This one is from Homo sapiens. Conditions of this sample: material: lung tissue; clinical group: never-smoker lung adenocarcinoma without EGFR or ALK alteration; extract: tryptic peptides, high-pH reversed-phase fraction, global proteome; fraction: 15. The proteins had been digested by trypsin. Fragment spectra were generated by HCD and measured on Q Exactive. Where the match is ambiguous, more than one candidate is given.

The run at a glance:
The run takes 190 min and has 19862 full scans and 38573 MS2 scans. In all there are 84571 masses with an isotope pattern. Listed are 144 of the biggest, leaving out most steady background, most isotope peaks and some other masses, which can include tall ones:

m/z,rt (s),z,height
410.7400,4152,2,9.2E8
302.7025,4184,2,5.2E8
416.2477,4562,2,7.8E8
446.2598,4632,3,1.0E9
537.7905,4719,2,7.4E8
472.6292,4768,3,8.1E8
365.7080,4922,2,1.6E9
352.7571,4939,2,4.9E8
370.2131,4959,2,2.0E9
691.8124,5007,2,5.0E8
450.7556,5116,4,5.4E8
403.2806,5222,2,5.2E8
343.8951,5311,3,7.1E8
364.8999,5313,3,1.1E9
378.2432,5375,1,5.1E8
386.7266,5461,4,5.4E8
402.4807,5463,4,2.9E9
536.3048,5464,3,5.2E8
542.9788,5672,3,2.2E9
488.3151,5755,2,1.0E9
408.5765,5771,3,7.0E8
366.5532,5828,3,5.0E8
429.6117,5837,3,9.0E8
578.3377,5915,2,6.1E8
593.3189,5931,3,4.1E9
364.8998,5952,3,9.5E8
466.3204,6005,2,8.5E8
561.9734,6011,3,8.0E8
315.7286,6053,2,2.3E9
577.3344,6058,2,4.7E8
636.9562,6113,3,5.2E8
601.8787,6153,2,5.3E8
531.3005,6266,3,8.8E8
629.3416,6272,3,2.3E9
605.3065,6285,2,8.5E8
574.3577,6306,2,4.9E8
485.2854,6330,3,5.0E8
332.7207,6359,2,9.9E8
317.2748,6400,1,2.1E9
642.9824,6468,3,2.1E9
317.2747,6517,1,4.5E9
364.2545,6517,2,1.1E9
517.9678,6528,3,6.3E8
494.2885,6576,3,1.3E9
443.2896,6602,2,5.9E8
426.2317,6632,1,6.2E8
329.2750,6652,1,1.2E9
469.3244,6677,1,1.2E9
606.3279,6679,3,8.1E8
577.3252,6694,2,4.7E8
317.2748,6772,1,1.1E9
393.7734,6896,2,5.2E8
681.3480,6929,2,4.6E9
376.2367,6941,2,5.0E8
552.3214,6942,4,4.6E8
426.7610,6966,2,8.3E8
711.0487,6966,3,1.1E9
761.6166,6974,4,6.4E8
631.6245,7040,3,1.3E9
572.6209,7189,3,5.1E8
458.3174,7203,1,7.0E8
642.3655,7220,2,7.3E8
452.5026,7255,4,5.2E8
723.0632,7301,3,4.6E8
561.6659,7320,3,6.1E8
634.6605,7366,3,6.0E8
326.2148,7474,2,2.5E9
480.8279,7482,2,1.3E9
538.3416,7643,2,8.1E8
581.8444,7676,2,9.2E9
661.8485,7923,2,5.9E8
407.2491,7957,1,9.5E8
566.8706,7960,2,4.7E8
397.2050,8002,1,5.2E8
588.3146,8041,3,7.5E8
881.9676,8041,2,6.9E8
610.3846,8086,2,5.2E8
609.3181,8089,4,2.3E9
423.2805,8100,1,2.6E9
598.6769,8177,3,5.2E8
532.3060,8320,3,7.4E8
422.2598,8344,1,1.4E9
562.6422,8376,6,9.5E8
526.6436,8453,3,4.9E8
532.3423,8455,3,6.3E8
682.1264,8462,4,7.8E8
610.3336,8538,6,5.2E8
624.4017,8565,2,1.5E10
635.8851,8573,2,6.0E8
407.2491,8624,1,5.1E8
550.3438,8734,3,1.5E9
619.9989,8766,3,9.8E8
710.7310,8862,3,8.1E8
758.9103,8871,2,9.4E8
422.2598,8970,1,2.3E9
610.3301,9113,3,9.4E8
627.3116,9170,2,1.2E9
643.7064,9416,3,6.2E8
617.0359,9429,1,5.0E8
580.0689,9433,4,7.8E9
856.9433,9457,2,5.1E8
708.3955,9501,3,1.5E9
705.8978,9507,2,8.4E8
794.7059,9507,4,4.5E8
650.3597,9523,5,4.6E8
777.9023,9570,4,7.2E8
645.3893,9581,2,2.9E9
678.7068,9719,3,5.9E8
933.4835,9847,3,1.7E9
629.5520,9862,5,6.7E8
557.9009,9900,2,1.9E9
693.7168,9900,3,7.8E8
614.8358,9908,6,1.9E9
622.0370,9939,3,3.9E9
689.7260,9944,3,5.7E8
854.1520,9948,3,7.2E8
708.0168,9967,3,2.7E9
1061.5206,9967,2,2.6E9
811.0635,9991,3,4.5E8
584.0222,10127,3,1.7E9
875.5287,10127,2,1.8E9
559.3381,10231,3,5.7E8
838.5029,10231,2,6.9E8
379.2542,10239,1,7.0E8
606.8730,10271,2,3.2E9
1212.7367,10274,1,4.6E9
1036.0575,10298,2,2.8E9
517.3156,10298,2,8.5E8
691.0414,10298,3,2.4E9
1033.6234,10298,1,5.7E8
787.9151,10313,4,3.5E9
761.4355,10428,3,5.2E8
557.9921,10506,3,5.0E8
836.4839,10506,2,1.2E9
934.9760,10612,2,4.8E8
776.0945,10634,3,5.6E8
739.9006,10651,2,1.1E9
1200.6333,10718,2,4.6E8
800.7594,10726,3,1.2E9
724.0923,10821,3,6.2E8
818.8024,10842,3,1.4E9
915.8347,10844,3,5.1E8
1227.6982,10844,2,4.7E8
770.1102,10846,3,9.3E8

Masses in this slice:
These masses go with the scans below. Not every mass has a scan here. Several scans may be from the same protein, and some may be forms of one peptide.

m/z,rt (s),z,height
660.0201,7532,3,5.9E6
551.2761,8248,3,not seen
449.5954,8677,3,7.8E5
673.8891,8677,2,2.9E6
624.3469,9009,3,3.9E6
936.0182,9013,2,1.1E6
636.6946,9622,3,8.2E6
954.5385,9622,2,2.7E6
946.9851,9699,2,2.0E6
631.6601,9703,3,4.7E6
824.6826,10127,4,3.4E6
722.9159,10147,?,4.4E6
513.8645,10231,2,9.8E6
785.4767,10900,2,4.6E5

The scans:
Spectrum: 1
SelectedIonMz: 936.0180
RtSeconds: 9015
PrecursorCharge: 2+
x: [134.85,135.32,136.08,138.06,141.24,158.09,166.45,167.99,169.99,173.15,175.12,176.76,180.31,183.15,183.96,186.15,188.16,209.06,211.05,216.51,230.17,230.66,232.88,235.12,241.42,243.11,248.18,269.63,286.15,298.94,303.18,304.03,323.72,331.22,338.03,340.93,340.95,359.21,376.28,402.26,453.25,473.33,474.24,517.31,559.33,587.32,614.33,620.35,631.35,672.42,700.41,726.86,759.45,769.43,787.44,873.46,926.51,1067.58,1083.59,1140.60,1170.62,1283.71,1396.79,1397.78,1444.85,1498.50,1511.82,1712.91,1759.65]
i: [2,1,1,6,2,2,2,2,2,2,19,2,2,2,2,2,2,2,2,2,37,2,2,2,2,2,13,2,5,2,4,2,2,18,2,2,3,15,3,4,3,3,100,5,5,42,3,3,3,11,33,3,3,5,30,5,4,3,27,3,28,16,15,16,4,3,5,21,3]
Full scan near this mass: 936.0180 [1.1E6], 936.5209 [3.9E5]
Best hit: [+229.1629]-EDLLSPINQNTLQR at M+1
Certainty: confident
Close rivals: none in contention
Source protein: Rapamycin-insensitive companion of mTOR (RICTOR, Q6R327)
Identified fragments:
| m/z | ion |
|---|---|
| 175.12 | y1 |
| 303.18 | y2 |
| 517.31 | y4 |
| 631.35 | y5 |
| 873.46 | y7 |
| 1083.59 | y9 |
| 1170.62 | y10 |
| 1283.71 | y11 |
| 1396.79 | y12 |
| 1511.82 | y13 |
| 359.21 | b1 |
| 474.24 | b2 |
| 587.32 | b3 |
| 700.41 | b4 |
| 787.44 | b5 |
| 158.09 | y1-NH3 |
| 286.15 | y2-NH3 |
| 614.33 | y5-NH3 |
| 769.43 | b5-H2O |
| 331.22 | a1 |
| 559.33 | a3 |
| 672.42 | a4 |
| 759.45 | a5 |
| 926.51 | parent-H2O^2 |
| 243.11 | internal NQ |
| 453.25 | internal PINQ |
| 230.17 | cleaved tag |
| 1397.78 | y12 iso1 |

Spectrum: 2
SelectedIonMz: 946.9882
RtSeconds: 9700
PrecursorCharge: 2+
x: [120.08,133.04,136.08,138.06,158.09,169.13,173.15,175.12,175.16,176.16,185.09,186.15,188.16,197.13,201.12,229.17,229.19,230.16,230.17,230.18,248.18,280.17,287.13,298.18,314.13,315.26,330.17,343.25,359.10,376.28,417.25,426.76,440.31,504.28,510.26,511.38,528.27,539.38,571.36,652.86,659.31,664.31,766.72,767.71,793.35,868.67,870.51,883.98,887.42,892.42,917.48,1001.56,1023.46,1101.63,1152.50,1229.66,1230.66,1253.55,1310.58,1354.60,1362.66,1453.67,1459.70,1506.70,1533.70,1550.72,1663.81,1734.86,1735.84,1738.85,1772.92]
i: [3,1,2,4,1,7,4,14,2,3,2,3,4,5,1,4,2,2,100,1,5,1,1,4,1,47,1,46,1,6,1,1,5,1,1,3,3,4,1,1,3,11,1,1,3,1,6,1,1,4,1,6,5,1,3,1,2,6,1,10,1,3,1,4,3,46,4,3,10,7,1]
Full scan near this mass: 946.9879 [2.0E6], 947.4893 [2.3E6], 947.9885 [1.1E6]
Best hit: [+229.1629]-LPVTTEMVEC[+57.0215]SLER
Certainty: confident
Close rivals: none in contention
Source protein: Polyunsaturated fatty acid 5-lipoxygenase (ALOX5, P09917)
Identified fragments:
| m/z | ion |
|---|---|
| 175.12 | y1 |
| 417.25 | y3 |
| 504.28 | y4 |
| 664.31 | y5 |
| 793.35 | y6 |
| 892.42 | y7 |
| 1023.46 | y8 |
| 1152.50 | y9 |
| 1253.55 | y10 |
| 1354.60 | y11 |
| 1453.67 | y12 |
| 1550.72 | y13 |
| 343.25 | b1 |
| 440.31 | b2 |
| 539.38 | b3 |
| 870.51 | b6 |
| 1001.56 | b7 |
| 1229.66 | b9 |
| 158.09 | y1-NH3 |
| 287.13 | y2-NH3 |
| 1533.70 | y13-NH3 |
| 315.26 | a1 |
| 511.38 | a3 |
| 169.13 | internal PV-CO |
| 197.13 | internal PV |
| 201.12 | internal VT |
| 280.17 | internal PVT-H2O |
| 298.18 | internal PVT |
| 330.17 | internal SLE |
| 528.27 | internal PVTTE |
| 659.31 | internal PVTTEM |
| 133.04 | imm C(cam) |
| 230.17 | cleaved tag |

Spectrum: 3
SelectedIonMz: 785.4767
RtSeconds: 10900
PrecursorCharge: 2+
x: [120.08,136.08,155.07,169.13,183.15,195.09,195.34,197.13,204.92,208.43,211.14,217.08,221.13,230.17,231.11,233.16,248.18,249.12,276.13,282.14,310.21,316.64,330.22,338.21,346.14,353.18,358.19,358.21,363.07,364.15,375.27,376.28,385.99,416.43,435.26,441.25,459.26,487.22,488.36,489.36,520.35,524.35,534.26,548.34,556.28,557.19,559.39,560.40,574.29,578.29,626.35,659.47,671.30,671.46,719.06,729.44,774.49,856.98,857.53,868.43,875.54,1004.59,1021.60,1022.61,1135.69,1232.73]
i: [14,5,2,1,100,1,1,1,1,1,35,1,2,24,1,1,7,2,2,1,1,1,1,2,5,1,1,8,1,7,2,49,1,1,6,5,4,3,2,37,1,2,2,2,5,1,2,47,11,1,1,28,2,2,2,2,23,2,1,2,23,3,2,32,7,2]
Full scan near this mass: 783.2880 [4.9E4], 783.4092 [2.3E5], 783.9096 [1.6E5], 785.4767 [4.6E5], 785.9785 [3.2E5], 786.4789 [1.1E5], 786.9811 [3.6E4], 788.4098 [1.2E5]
Best hit: unknown

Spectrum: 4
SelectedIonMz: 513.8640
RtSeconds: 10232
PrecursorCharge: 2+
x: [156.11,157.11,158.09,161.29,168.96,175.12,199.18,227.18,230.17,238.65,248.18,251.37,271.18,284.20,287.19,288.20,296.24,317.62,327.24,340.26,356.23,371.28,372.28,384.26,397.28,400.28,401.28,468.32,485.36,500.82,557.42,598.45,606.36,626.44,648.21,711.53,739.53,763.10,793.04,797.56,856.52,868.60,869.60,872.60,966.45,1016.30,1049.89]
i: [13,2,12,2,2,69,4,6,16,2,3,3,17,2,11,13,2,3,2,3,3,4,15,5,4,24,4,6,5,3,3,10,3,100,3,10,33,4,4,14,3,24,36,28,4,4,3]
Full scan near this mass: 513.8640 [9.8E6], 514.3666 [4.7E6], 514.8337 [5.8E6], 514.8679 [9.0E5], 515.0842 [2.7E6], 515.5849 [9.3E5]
Best hit: [+229.1629]-GLLLLLR
Certainty: likely
Close rivals: [+229.1629]-GLLILLR, unlikely; [+229.1629]-GLILLIR, unlikely; [+229.1629]-GLILLLR, unlikely
Source protein: Rapamycin-insensitive companion of mTOR (RICTOR, Q6R327) (or a close relative)
Identified fragments (best match):
| m/z | ion |
|---|---|
| 175.12 | y1 |
| 288.20 | y2 |
| 401.28 | y3 |
| 287.19 | b1 |
| 400.28 | b2 |
| 626.44 | b4 |
| 739.53 | b5 |
| 157.11 | y1-H2O |
| 158.09 | y1-NH3 |
| 271.18 | y2-NH3 |
| 384.26 | y3-NH3 |
| 372.28 | a2 |
| 485.36 | a3 |
| 598.45 | a4 |
| 711.53 | a5 |
| 199.18 | internal LL-CO |
| 227.18 | internal LL |
| 340.26 | internal LLL |
| 230.17 | cleaved tag |

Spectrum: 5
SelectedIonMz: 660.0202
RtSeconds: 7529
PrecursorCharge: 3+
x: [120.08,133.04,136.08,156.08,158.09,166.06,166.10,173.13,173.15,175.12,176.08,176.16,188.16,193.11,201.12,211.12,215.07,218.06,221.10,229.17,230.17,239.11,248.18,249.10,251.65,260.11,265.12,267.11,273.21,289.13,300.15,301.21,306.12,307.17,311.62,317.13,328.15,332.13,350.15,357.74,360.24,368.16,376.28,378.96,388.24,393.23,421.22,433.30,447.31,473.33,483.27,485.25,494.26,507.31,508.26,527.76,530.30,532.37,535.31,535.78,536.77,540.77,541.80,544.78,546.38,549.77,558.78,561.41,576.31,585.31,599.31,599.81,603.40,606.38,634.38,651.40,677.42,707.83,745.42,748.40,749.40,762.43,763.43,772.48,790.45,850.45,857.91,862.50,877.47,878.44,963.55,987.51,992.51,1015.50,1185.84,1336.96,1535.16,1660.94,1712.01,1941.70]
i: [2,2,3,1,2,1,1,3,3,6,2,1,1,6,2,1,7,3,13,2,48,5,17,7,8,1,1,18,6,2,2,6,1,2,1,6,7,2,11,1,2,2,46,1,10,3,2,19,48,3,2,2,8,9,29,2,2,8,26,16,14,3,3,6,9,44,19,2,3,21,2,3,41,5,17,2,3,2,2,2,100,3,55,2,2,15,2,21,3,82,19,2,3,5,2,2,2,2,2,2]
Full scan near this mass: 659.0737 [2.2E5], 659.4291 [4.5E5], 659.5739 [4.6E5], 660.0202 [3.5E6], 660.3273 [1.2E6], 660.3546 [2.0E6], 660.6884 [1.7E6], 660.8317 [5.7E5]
Best hit: [+229.1629]-ASFVDEHTVC[+57.0215]GVAK[+229.1629]
Certainty: confident
Close rivals: none in contention
Source protein: Thioredoxin reductase 2, mitochondrial (TXNRD2, Q9NNW7)
Identified fragments:
| m/z | ion |
|---|---|
| 376.28 | y1 |
| 447.31 | y2 |
| 546.38 | y3 |
| 603.40 | y4 |
| 763.43 | y5 |
| 862.50 | y6 |
| 963.55 | y7 |
| 301.21 | b1 |
| 388.24 | b2 |
| 535.31 | b3 |
| 634.38 | b4 |
| 749.40 | b5 |
| 878.44 | b6 |
| 1015.50 | b7 |
| 508.26 | b7^2 |
| 558.78 | b8^2 |
| 541.80 | y8-H2O^2 |
| 549.77 | b8-H2O^2 |
| 599.31 | b9-H2O^2 |
| 707.83 | b11-H2O^2 |
| 273.21 | a1 |
| 360.24 | a2 |
| 507.31 | a3 |
| 606.38 | a4 |
| 850.45 | a6 |
| 987.51 | a7 |
| 173.13 | internal TV-CO |
| 201.12 | internal TV |
| 211.12 | internal HT-CO |
| 218.06 | internal C[+57.0215]G |
| 221.10 | internal HT-H2O |
| 239.11 | internal HT |
| 249.10 | internal EH-H2O |
| 260.11 | internal VC[+57.0215] |
| 267.11 | internal EH |
| 317.13 | internal VC[+57.0215]G |
| 350.15 | internal EHT-H2O |
| 368.16 | internal EHT |
| 120.08 | imm F |
| 133.04 | imm C(cam) |
| 230.17 | cleaved tag |
| 599.81 | b9-H2O^2 iso1 |

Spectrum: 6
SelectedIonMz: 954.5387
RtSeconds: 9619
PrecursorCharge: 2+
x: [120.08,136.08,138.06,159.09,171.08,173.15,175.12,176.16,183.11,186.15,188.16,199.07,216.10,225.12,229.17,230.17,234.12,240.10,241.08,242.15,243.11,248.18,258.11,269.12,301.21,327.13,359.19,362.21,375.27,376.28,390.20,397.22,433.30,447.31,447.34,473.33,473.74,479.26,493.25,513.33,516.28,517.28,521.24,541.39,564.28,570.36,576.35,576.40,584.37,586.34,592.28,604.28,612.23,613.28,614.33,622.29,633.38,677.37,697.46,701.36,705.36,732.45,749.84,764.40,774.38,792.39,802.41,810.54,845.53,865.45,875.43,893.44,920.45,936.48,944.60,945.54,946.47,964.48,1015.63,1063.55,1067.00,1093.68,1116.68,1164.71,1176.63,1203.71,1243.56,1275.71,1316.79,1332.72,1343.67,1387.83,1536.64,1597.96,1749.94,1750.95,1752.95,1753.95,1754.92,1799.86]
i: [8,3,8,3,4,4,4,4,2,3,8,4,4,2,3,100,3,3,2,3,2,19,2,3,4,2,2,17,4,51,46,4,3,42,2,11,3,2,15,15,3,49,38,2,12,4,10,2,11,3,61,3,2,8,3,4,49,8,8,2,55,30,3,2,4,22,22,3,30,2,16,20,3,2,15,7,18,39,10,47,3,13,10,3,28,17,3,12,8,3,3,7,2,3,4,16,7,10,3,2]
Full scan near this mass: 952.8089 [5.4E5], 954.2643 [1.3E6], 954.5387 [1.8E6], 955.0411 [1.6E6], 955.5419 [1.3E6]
Best hit: [+229.1629]-C[+57.0215]MALSTAVLVGEAK[+229.1629]
Certainty: confident
Close rivals: none in contention
Source protein: Methylmalonate-semialdehyde/malonate-semialdehyde dehydrogenase [acylating], mitochondrial (ALDH6A1, Q02252)
Identified fragments:
| m/z | ion |
|---|---|
| 376.28 | y1 |
| 447.31 | y2 |
| 576.35 | y3 |
| 633.38 | y4 |
| 732.45 | y5 |
| 845.53 | y6 |
| 944.60 | y7 |
| 1015.63 | y8 |
| 1116.68 | y9 |
| 1203.71 | y10 |
| 1316.79 | y11 |
| 1387.83 | y12 |
| 390.20 | b1 |
| 521.24 | b2 |
| 592.28 | b3 |
| 705.36 | b4 |
| 792.39 | b5 |
| 893.44 | b6 |
| 964.48 | b7 |
| 1063.55 | b8 |
| 1176.63 | b9 |
| 1275.71 | b10 |
| 1332.72 | b11 |
| 774.38 | b5-H2O |
| 875.43 | b6-H2O |
| 946.47 | b7-H2O |
| 362.21 | a1 |
| 493.25 | a2 |
| 564.28 | a3 |
| 677.37 | a4 |
| 764.40 | a5 |
| 865.45 | a6 |
| 936.48 | a7 |
| 945.54 | parent-H2O^2 |
| 240.10 | internal GEA-H2O |
| 258.11 | internal GEA |
| 359.19 | internal STAV |
| 230.17 | cleaved tag |

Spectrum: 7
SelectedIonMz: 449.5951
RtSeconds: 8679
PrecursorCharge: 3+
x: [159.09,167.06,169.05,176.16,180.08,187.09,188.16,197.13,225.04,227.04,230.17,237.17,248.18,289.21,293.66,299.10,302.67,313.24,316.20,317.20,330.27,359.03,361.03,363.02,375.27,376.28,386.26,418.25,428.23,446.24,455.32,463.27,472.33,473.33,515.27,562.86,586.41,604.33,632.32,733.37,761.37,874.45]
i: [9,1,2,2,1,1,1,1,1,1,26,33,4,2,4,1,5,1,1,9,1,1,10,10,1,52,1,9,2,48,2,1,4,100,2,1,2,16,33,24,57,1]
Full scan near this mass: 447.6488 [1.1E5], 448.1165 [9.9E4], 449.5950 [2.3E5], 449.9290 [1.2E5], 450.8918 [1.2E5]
Best hit: [+229.1629]-SEWELPK[+229.1629]
Certainty: confident
Close rivals: none in contention
Source protein: Rho GTPase-activating protein 12 (ARHGAP12, Q8IWW6)
Identified fragments:
| m/z | ion |
|---|---|
| 376.28 | y1 |
| 473.33 | y2 |
| 237.17 | y2^2 |
| 586.41 | y3 |
| 317.20 | b1 |
| 446.24 | b2 |
| 632.32 | b3 |
| 761.37 | b4 |
| 874.45 | b5 |
| 455.32 | y2-H2O |
| 428.23 | b2-H2O |
| 289.21 | a1 |
| 418.25 | a2 |
| 604.33 | a3 |
| 733.37 | a4 |
| 159.09 | imm W |
| 230.17 | cleaved tag |

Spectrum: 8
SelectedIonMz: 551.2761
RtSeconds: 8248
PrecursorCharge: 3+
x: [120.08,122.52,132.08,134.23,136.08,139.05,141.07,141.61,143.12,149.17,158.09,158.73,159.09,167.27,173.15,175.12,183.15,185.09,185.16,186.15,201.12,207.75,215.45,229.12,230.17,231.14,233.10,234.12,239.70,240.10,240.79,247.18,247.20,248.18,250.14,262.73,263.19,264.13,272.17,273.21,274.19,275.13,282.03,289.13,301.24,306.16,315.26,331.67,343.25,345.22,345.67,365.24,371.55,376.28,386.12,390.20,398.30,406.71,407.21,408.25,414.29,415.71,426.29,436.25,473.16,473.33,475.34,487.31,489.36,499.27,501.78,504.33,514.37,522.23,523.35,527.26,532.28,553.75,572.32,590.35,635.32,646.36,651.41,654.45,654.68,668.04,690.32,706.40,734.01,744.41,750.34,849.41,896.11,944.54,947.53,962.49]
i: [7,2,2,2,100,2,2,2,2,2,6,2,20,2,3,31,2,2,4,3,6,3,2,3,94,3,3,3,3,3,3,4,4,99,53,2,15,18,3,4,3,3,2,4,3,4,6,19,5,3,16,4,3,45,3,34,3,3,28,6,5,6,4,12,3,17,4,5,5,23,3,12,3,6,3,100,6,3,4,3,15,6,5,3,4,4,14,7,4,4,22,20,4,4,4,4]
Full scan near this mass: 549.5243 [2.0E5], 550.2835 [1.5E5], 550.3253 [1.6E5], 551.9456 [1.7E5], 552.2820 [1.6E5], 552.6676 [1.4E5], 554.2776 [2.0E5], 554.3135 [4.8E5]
Best hit: [+229.1629]-C[+57.0215]HYLVDLDTMR
Certainty: confident
Close rivals: none in contention
Source protein: Alpha-1,2-mannosyltransferase ALG9 (ALG9, Q9H6U8)
Identified fragments:
| m/z | ion |
|---|---|
| 175.12 | y1 |
| 306.16 | y2 |
| 407.21 | y3 |
| 522.23 | y4 |
| 635.32 | y5 |
| 750.34 | y6 |
| 849.41 | y7 |
| 962.49 | y8 |
| 390.20 | b1 |
| 527.26 | b2 |
| 264.13 | b2^2 |
| 690.32 | b3 |
| 345.67 | b3^2 |
| 158.09 | y1-NH3 |
| 289.13 | y2-NH3 |
| 499.27 | a2 |
| 201.12 | internal DL-CO |
| 229.12 | internal DL |
| 233.10 | internal TM |
| 136.08 | imm Y |
| 230.17 | cleaved tag |

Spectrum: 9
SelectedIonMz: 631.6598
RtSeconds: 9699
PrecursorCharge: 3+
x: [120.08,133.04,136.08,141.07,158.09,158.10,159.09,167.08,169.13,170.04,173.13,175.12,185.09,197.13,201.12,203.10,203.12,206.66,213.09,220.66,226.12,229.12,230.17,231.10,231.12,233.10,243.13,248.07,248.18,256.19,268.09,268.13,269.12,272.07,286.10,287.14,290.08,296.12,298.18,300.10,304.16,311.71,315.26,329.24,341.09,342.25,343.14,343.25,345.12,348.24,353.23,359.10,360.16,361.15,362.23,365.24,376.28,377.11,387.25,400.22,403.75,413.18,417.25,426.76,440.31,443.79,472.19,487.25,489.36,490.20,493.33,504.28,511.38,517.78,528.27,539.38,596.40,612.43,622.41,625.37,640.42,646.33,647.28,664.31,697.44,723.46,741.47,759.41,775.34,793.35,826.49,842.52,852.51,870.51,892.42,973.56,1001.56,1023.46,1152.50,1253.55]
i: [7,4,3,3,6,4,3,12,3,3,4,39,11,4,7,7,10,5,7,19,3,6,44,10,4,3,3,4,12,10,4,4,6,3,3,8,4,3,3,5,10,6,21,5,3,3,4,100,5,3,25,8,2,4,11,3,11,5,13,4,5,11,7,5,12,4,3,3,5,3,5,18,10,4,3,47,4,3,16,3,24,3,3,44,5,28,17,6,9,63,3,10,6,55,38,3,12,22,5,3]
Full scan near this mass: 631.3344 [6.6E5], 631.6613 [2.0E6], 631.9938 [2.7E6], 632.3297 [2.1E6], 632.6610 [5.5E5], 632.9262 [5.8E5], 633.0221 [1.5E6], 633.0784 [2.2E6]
Same neutral mass as scan 2, in a different charge state and at about the same time. Recurring here: scan 2's y3, y4, y5, y6, y7, y8, y9 and y10.
Best hit: [+229.1629]-LPVTTEMVEC[+57.0215]SLER
Certainty: confident
Close rivals: none in contention
Source protein: Polyunsaturated fatty acid 5-lipoxygenase (ALOX5, P09917)
Identified fragments:
| m/z | ion |
|---|---|
| 175.12 | y1 |
| 304.16 | y2 |
| 417.25 | y3 |
| 504.28 | y4 |
| 664.31 | y5 |
| 793.35 | y6 |
| 892.42 | y7 |
| 1023.46 | y8 |
| 1152.50 | y9 |
| 1253.55 | y10 |
| 343.25 | b1 |
| 440.31 | b2 |
| 539.38 | b3 |
| 640.42 | b4 |
| 741.47 | b5 |
| 870.51 | b6 |
| 1001.56 | b7 |
| 158.09 | y1-NH3 |
| 287.14 | y2-NH3 |
| 400.22 | y3-NH3 |
| 487.25 | y4-NH3 |
| 647.28 | y5-NH3 |
| 775.34 | y6-H2O |
| 622.41 | b4-H2O |
| 723.46 | b5-H2O |
| 852.51 | b6-H2O |
| 315.26 | a1 |
| 511.38 | a3 |
| 612.43 | a4 |
| 842.52 | a6 |
| 973.56 | a7 |
| 169.13 | internal PV-CO |
| 173.13 | internal VT-CO |
| 185.09 | internal TT-H2O |
| 197.13 | internal PV |
| 201.12 | internal VT |
| 203.10 | internal TT |
| 203.12 | internal MV-CO |
| 213.09 | internal TE-H2O |
| 229.12 | internal VE |
| 231.10 | internal TE |
| 231.12 | internal MV |
| 243.13 | internal LE |
| 248.07 | internal C[+57.0215]S |
| 272.07 | internal EC[+57.0215]-H2O |
| 290.08 | internal EC[+57.0215] |
| 298.18 | internal PVT |
| 343.14 | internal C[+57.0215]SL-H2O |
| 359.10 | internal EC[+57.0215]S-H2O |
| 360.16 | internal EMV |
| 361.15 | internal C[+57.0215]SL |
| 377.11 | internal EC[+57.0215]S |
| 490.20 | internal EC[+57.0215]SL |
| 528.27 | internal PVTTE |
| 133.04 | imm C(cam) |
| 230.17 | cleaved tag |

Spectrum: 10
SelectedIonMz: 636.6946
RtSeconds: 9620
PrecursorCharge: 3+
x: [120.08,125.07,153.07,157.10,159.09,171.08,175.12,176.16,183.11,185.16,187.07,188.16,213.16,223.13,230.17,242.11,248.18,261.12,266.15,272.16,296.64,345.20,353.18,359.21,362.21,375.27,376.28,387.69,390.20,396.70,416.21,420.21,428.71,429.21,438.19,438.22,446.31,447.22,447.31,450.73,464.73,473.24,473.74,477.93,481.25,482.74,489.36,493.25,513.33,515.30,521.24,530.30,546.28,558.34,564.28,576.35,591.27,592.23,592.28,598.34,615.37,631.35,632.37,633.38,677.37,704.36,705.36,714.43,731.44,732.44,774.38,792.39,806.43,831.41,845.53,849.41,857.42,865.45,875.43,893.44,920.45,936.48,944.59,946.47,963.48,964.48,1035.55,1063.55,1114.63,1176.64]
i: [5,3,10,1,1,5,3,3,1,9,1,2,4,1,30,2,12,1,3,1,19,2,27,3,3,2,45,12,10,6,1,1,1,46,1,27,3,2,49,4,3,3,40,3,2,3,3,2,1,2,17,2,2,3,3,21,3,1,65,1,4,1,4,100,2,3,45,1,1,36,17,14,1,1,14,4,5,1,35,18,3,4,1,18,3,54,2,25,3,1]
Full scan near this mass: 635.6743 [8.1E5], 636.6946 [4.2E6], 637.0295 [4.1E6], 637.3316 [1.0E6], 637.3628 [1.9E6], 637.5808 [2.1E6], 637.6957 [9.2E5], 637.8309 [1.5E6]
The same neutral mass as scan 6, in a different charge state and at about the same time. The peaks in common include scan 6's b9, y1, y2, y3, y4, y5, y6 and y7.
Best hit: [+229.1629]-C[+57.0215]MALSTAVLVGEAK[+229.1629]
Certainty: confident
Close rivals: none in contention
Source protein: Methylmalonate-semialdehyde/malonate-semialdehyde dehydrogenase [acylating], mitochondrial (ALDH6A1, Q02252)
Identified fragments:
| m/z | ion |
|---|---|
| 376.28 | y1 |
| 447.31 | y2 |
| 576.35 | y3 |
| 633.38 | y4 |
| 732.44 | y5 |
| 845.53 | y6 |
| 944.59 | y7 |
| 390.20 | b1 |
| 521.24 | b2 |
| 592.28 | b3 |
| 705.36 | b4 |
| 792.39 | b5 |
| 893.44 | b6 |
| 964.48 | b7 |
| 1063.55 | b8 |
| 1176.64 | b9 |
| 558.34 | y3-H2O |
| 615.37 | y4-H2O |
| 714.43 | y5-H2O |
| 774.38 | b5-H2O |
| 875.43 | b6-H2O |
| 946.47 | b7-H2O |
| 362.21 | a1 |
| 493.25 | a2 |
| 564.28 | a3 |
| 677.37 | a4 |
| 865.45 | a6 |
| 936.48 | a7 |
| 1035.55 | a8 |
| 157.10 | internal VG |
| 185.16 | internal VL-CO |
| 187.07 | internal GE |
| 213.16 | internal VL |
| 272.16 | internal ALS |
| 230.17 | cleaved tag |

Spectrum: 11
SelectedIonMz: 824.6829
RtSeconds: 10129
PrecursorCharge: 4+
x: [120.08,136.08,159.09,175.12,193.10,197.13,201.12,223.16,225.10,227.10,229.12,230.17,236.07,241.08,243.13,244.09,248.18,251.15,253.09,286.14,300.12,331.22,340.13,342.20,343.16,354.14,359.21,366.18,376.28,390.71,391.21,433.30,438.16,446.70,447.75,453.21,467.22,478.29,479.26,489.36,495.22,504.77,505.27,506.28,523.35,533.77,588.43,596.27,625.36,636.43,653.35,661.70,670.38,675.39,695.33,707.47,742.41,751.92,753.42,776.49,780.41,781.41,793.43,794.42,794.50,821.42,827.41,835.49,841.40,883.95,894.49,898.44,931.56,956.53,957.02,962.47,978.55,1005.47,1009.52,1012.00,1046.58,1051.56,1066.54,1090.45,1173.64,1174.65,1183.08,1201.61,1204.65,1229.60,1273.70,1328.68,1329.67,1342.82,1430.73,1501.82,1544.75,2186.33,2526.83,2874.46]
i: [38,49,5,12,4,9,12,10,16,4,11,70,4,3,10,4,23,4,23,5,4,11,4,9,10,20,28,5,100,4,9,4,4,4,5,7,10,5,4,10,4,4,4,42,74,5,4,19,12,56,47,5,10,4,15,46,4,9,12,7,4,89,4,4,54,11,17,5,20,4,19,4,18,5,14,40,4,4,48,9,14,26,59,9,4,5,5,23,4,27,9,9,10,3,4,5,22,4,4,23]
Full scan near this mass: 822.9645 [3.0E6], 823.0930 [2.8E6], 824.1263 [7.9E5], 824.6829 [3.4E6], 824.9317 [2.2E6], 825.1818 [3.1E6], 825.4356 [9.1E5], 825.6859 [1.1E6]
Best hit: [+229.1629]-EFFQIDGYVTDHIEVVQDHSALFK[+229.1629]
Certainty: confident
Close rivals: none in contention
Source protein: KIF-binding protein (KIFBP, Q96EK5)
Identified fragments:
| m/z | ion |
|---|---|
| 376.28 | y1 |
| 523.35 | y2 |
| 636.43 | y3 |
| 707.47 | y4 |
| 794.50 | y5 |
| 931.56 | y6 |
| 1046.58 | y7 |
| 1174.65 | y8 |
| 1273.70 | y9 |
| 1501.82 | y11 |
| 1201.61 | y19^2 |
| 359.21 | b1 |
| 506.28 | b2 |
| 653.35 | b3 |
| 781.41 | b4 |
| 894.49 | b5 |
| 1009.52 | b6 |
| 1066.54 | b7 |
| 1229.60 | b8 |
| 1328.68 | b9 |
| 1544.75 | b11 |
| 841.40 | b12^2 |
| 962.47 | b14^2 |
| 1012.00 | b15^2 |
| 1183.08 | b18^2 |
| 776.49 | y5-H2O |
| 742.41 | y11-H2O^2 |
| 331.22 | a1 |
| 478.29 | a2 |
| 625.36 | a3 |
| 753.42 | a4 |
| 201.12 | internal VT |
| 223.16 | internal HI-CO |
| 225.10 | internal HS |
| 229.12 | internal ID |
| 243.13 | internal IE |
| 244.09 | internal QD |
| 251.15 | internal HI |
| 253.09 | internal DH |
| 286.14 | internal IDG |
| 340.13 | internal DHS |
| 342.20 | internal IEV |
| 343.16 | internal VQD |
| 354.14 | internal TDH |
| 366.18 | internal DHI |
| 453.21 | internal VTDH |
| 467.22 | internal TDHI |
| 479.26 | internal HIEV |
| 495.22 | internal DHIE |
| 120.08 | imm F |
| 136.08 | imm Y |
| 230.17 | cleaved tag |
| 1329.67 | b9 iso1 |

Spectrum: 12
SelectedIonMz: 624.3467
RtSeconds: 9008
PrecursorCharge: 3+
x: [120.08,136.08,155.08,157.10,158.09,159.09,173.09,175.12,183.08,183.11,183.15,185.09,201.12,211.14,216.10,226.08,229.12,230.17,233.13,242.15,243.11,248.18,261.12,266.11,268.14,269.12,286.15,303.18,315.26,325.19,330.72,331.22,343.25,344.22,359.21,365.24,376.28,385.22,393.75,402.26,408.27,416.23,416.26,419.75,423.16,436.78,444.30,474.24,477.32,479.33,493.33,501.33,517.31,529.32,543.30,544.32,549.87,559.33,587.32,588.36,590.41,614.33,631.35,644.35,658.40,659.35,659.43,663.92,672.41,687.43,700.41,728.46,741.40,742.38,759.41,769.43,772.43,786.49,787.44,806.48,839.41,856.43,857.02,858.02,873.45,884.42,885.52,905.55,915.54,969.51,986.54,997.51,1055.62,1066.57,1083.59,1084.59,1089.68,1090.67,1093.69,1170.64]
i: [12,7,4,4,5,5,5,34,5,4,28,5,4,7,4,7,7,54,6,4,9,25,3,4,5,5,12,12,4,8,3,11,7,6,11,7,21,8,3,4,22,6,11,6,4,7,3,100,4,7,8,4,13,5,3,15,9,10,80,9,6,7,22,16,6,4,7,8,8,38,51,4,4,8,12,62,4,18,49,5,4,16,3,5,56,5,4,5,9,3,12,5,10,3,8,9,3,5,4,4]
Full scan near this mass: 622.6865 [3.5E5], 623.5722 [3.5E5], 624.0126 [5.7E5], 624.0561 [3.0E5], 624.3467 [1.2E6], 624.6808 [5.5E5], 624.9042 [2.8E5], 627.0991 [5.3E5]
Best hit: [+229.1629]-EDLLSPINQNTLQR at M+1
Certainty: confident
Close rivals: none in contention
Source protein: Rapamycin-insensitive companion of mTOR (RICTOR, Q6R327)
Identified fragments:
| m/z | ion |
|---|---|
| 175.12 | y1 |
| 303.18 | y2 |
| 416.26 | y3 |
| 517.31 | y4 |
| 631.35 | y5 |
| 759.41 | y6 |
| 873.45 | y7 |
| 986.54 | y8 |
| 1083.59 | y9 |
| 359.21 | b1 |
| 474.24 | b2 |
| 587.32 | b3 |
| 700.41 | b4 |
| 787.44 | b5 |
| 158.09 | y1-NH3 |
| 286.15 | y2-NH3 |
| 614.33 | y5-NH3 |
| 741.40 | y6-H2O |
| 742.38 | y6-NH3 |
| 856.43 | y7-NH3 |
| 969.51 | y8-NH3 |
| 769.43 | b5-H2O |
| 331.22 | a1 |
| 559.33 | a3 |
| 672.41 | a4 |
| 157.10 | internal SP-CO |
| 183.11 | internal LS-H2O |
| 183.15 | internal PI-CO |
| 185.09 | internal SP |
| 201.12 | internal LS |
| 211.14 | internal PI |
| 216.10 | internal NT |
| 229.12 | internal DL |
| 242.15 | internal LQ |
| 243.11 | internal NQ |
| 325.19 | internal PIN |
| 230.17 | cleaved tag |
| 1084.59 | y9 iso1 |

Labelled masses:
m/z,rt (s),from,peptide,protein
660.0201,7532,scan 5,[+229.1629]-ASFVDEHTVC[+57.0215]GVAK[+229.1629],TXNRD2
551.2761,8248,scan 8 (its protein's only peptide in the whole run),[+229.1629]-C[+57.0215]HYLVDLDTMR,ALG9 (rests on one peptide)
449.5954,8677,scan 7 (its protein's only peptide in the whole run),[+229.1629]-SEWELPK[+229.1629],ARHGAP12 (rests on one peptide)
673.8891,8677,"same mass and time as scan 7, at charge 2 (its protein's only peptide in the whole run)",[+229.1629]-SEWELPK[+229.1629],ARHGAP12 (rests on one peptide)
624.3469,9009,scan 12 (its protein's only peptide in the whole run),[+229.1629]-EDLLSPINQNTLQR at M+1,RICTOR (rests on one peptide)
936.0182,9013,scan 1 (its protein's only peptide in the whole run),[+229.1629]-EDLLSPINQNTLQR at M+1,RICTOR (rests on one peptide)
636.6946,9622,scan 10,[+229.1629]-C[+57.0215]MALSTAVLVGEAK[+229.1629],ALDH6A1
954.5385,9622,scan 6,[+229.1629]-C[+57.0215]MALSTAVLVGEAK[+229.1629],ALDH6A1
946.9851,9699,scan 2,[+229.1629]-LPVTTEMVEC[+57.0215]SLER,ALOX5
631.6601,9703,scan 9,[+229.1629]-LPVTTEMVEC[+57.0215]SLER,ALOX5
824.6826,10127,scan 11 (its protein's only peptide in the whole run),[+229.1629]-EFFQIDGYVTDHIEVVQDHSALFK[+229.1629],KIFBP (rests on one peptide)
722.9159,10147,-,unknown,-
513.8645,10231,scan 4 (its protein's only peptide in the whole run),[+229.1629]-GLLLLLR (I or L uncertain),RICTOR (or a close relative) (rests on one peptide)
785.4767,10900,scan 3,unknown,-

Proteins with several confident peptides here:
- Scans 1, 4 and 12: 2 peptides of Rapamycin-insensitive companion of mTOR (RICTOR, Q6R327). These scans cover residues 801-807 and 1392-1405 of its 1708 residues. 1 of the peptides could also come from a close relative.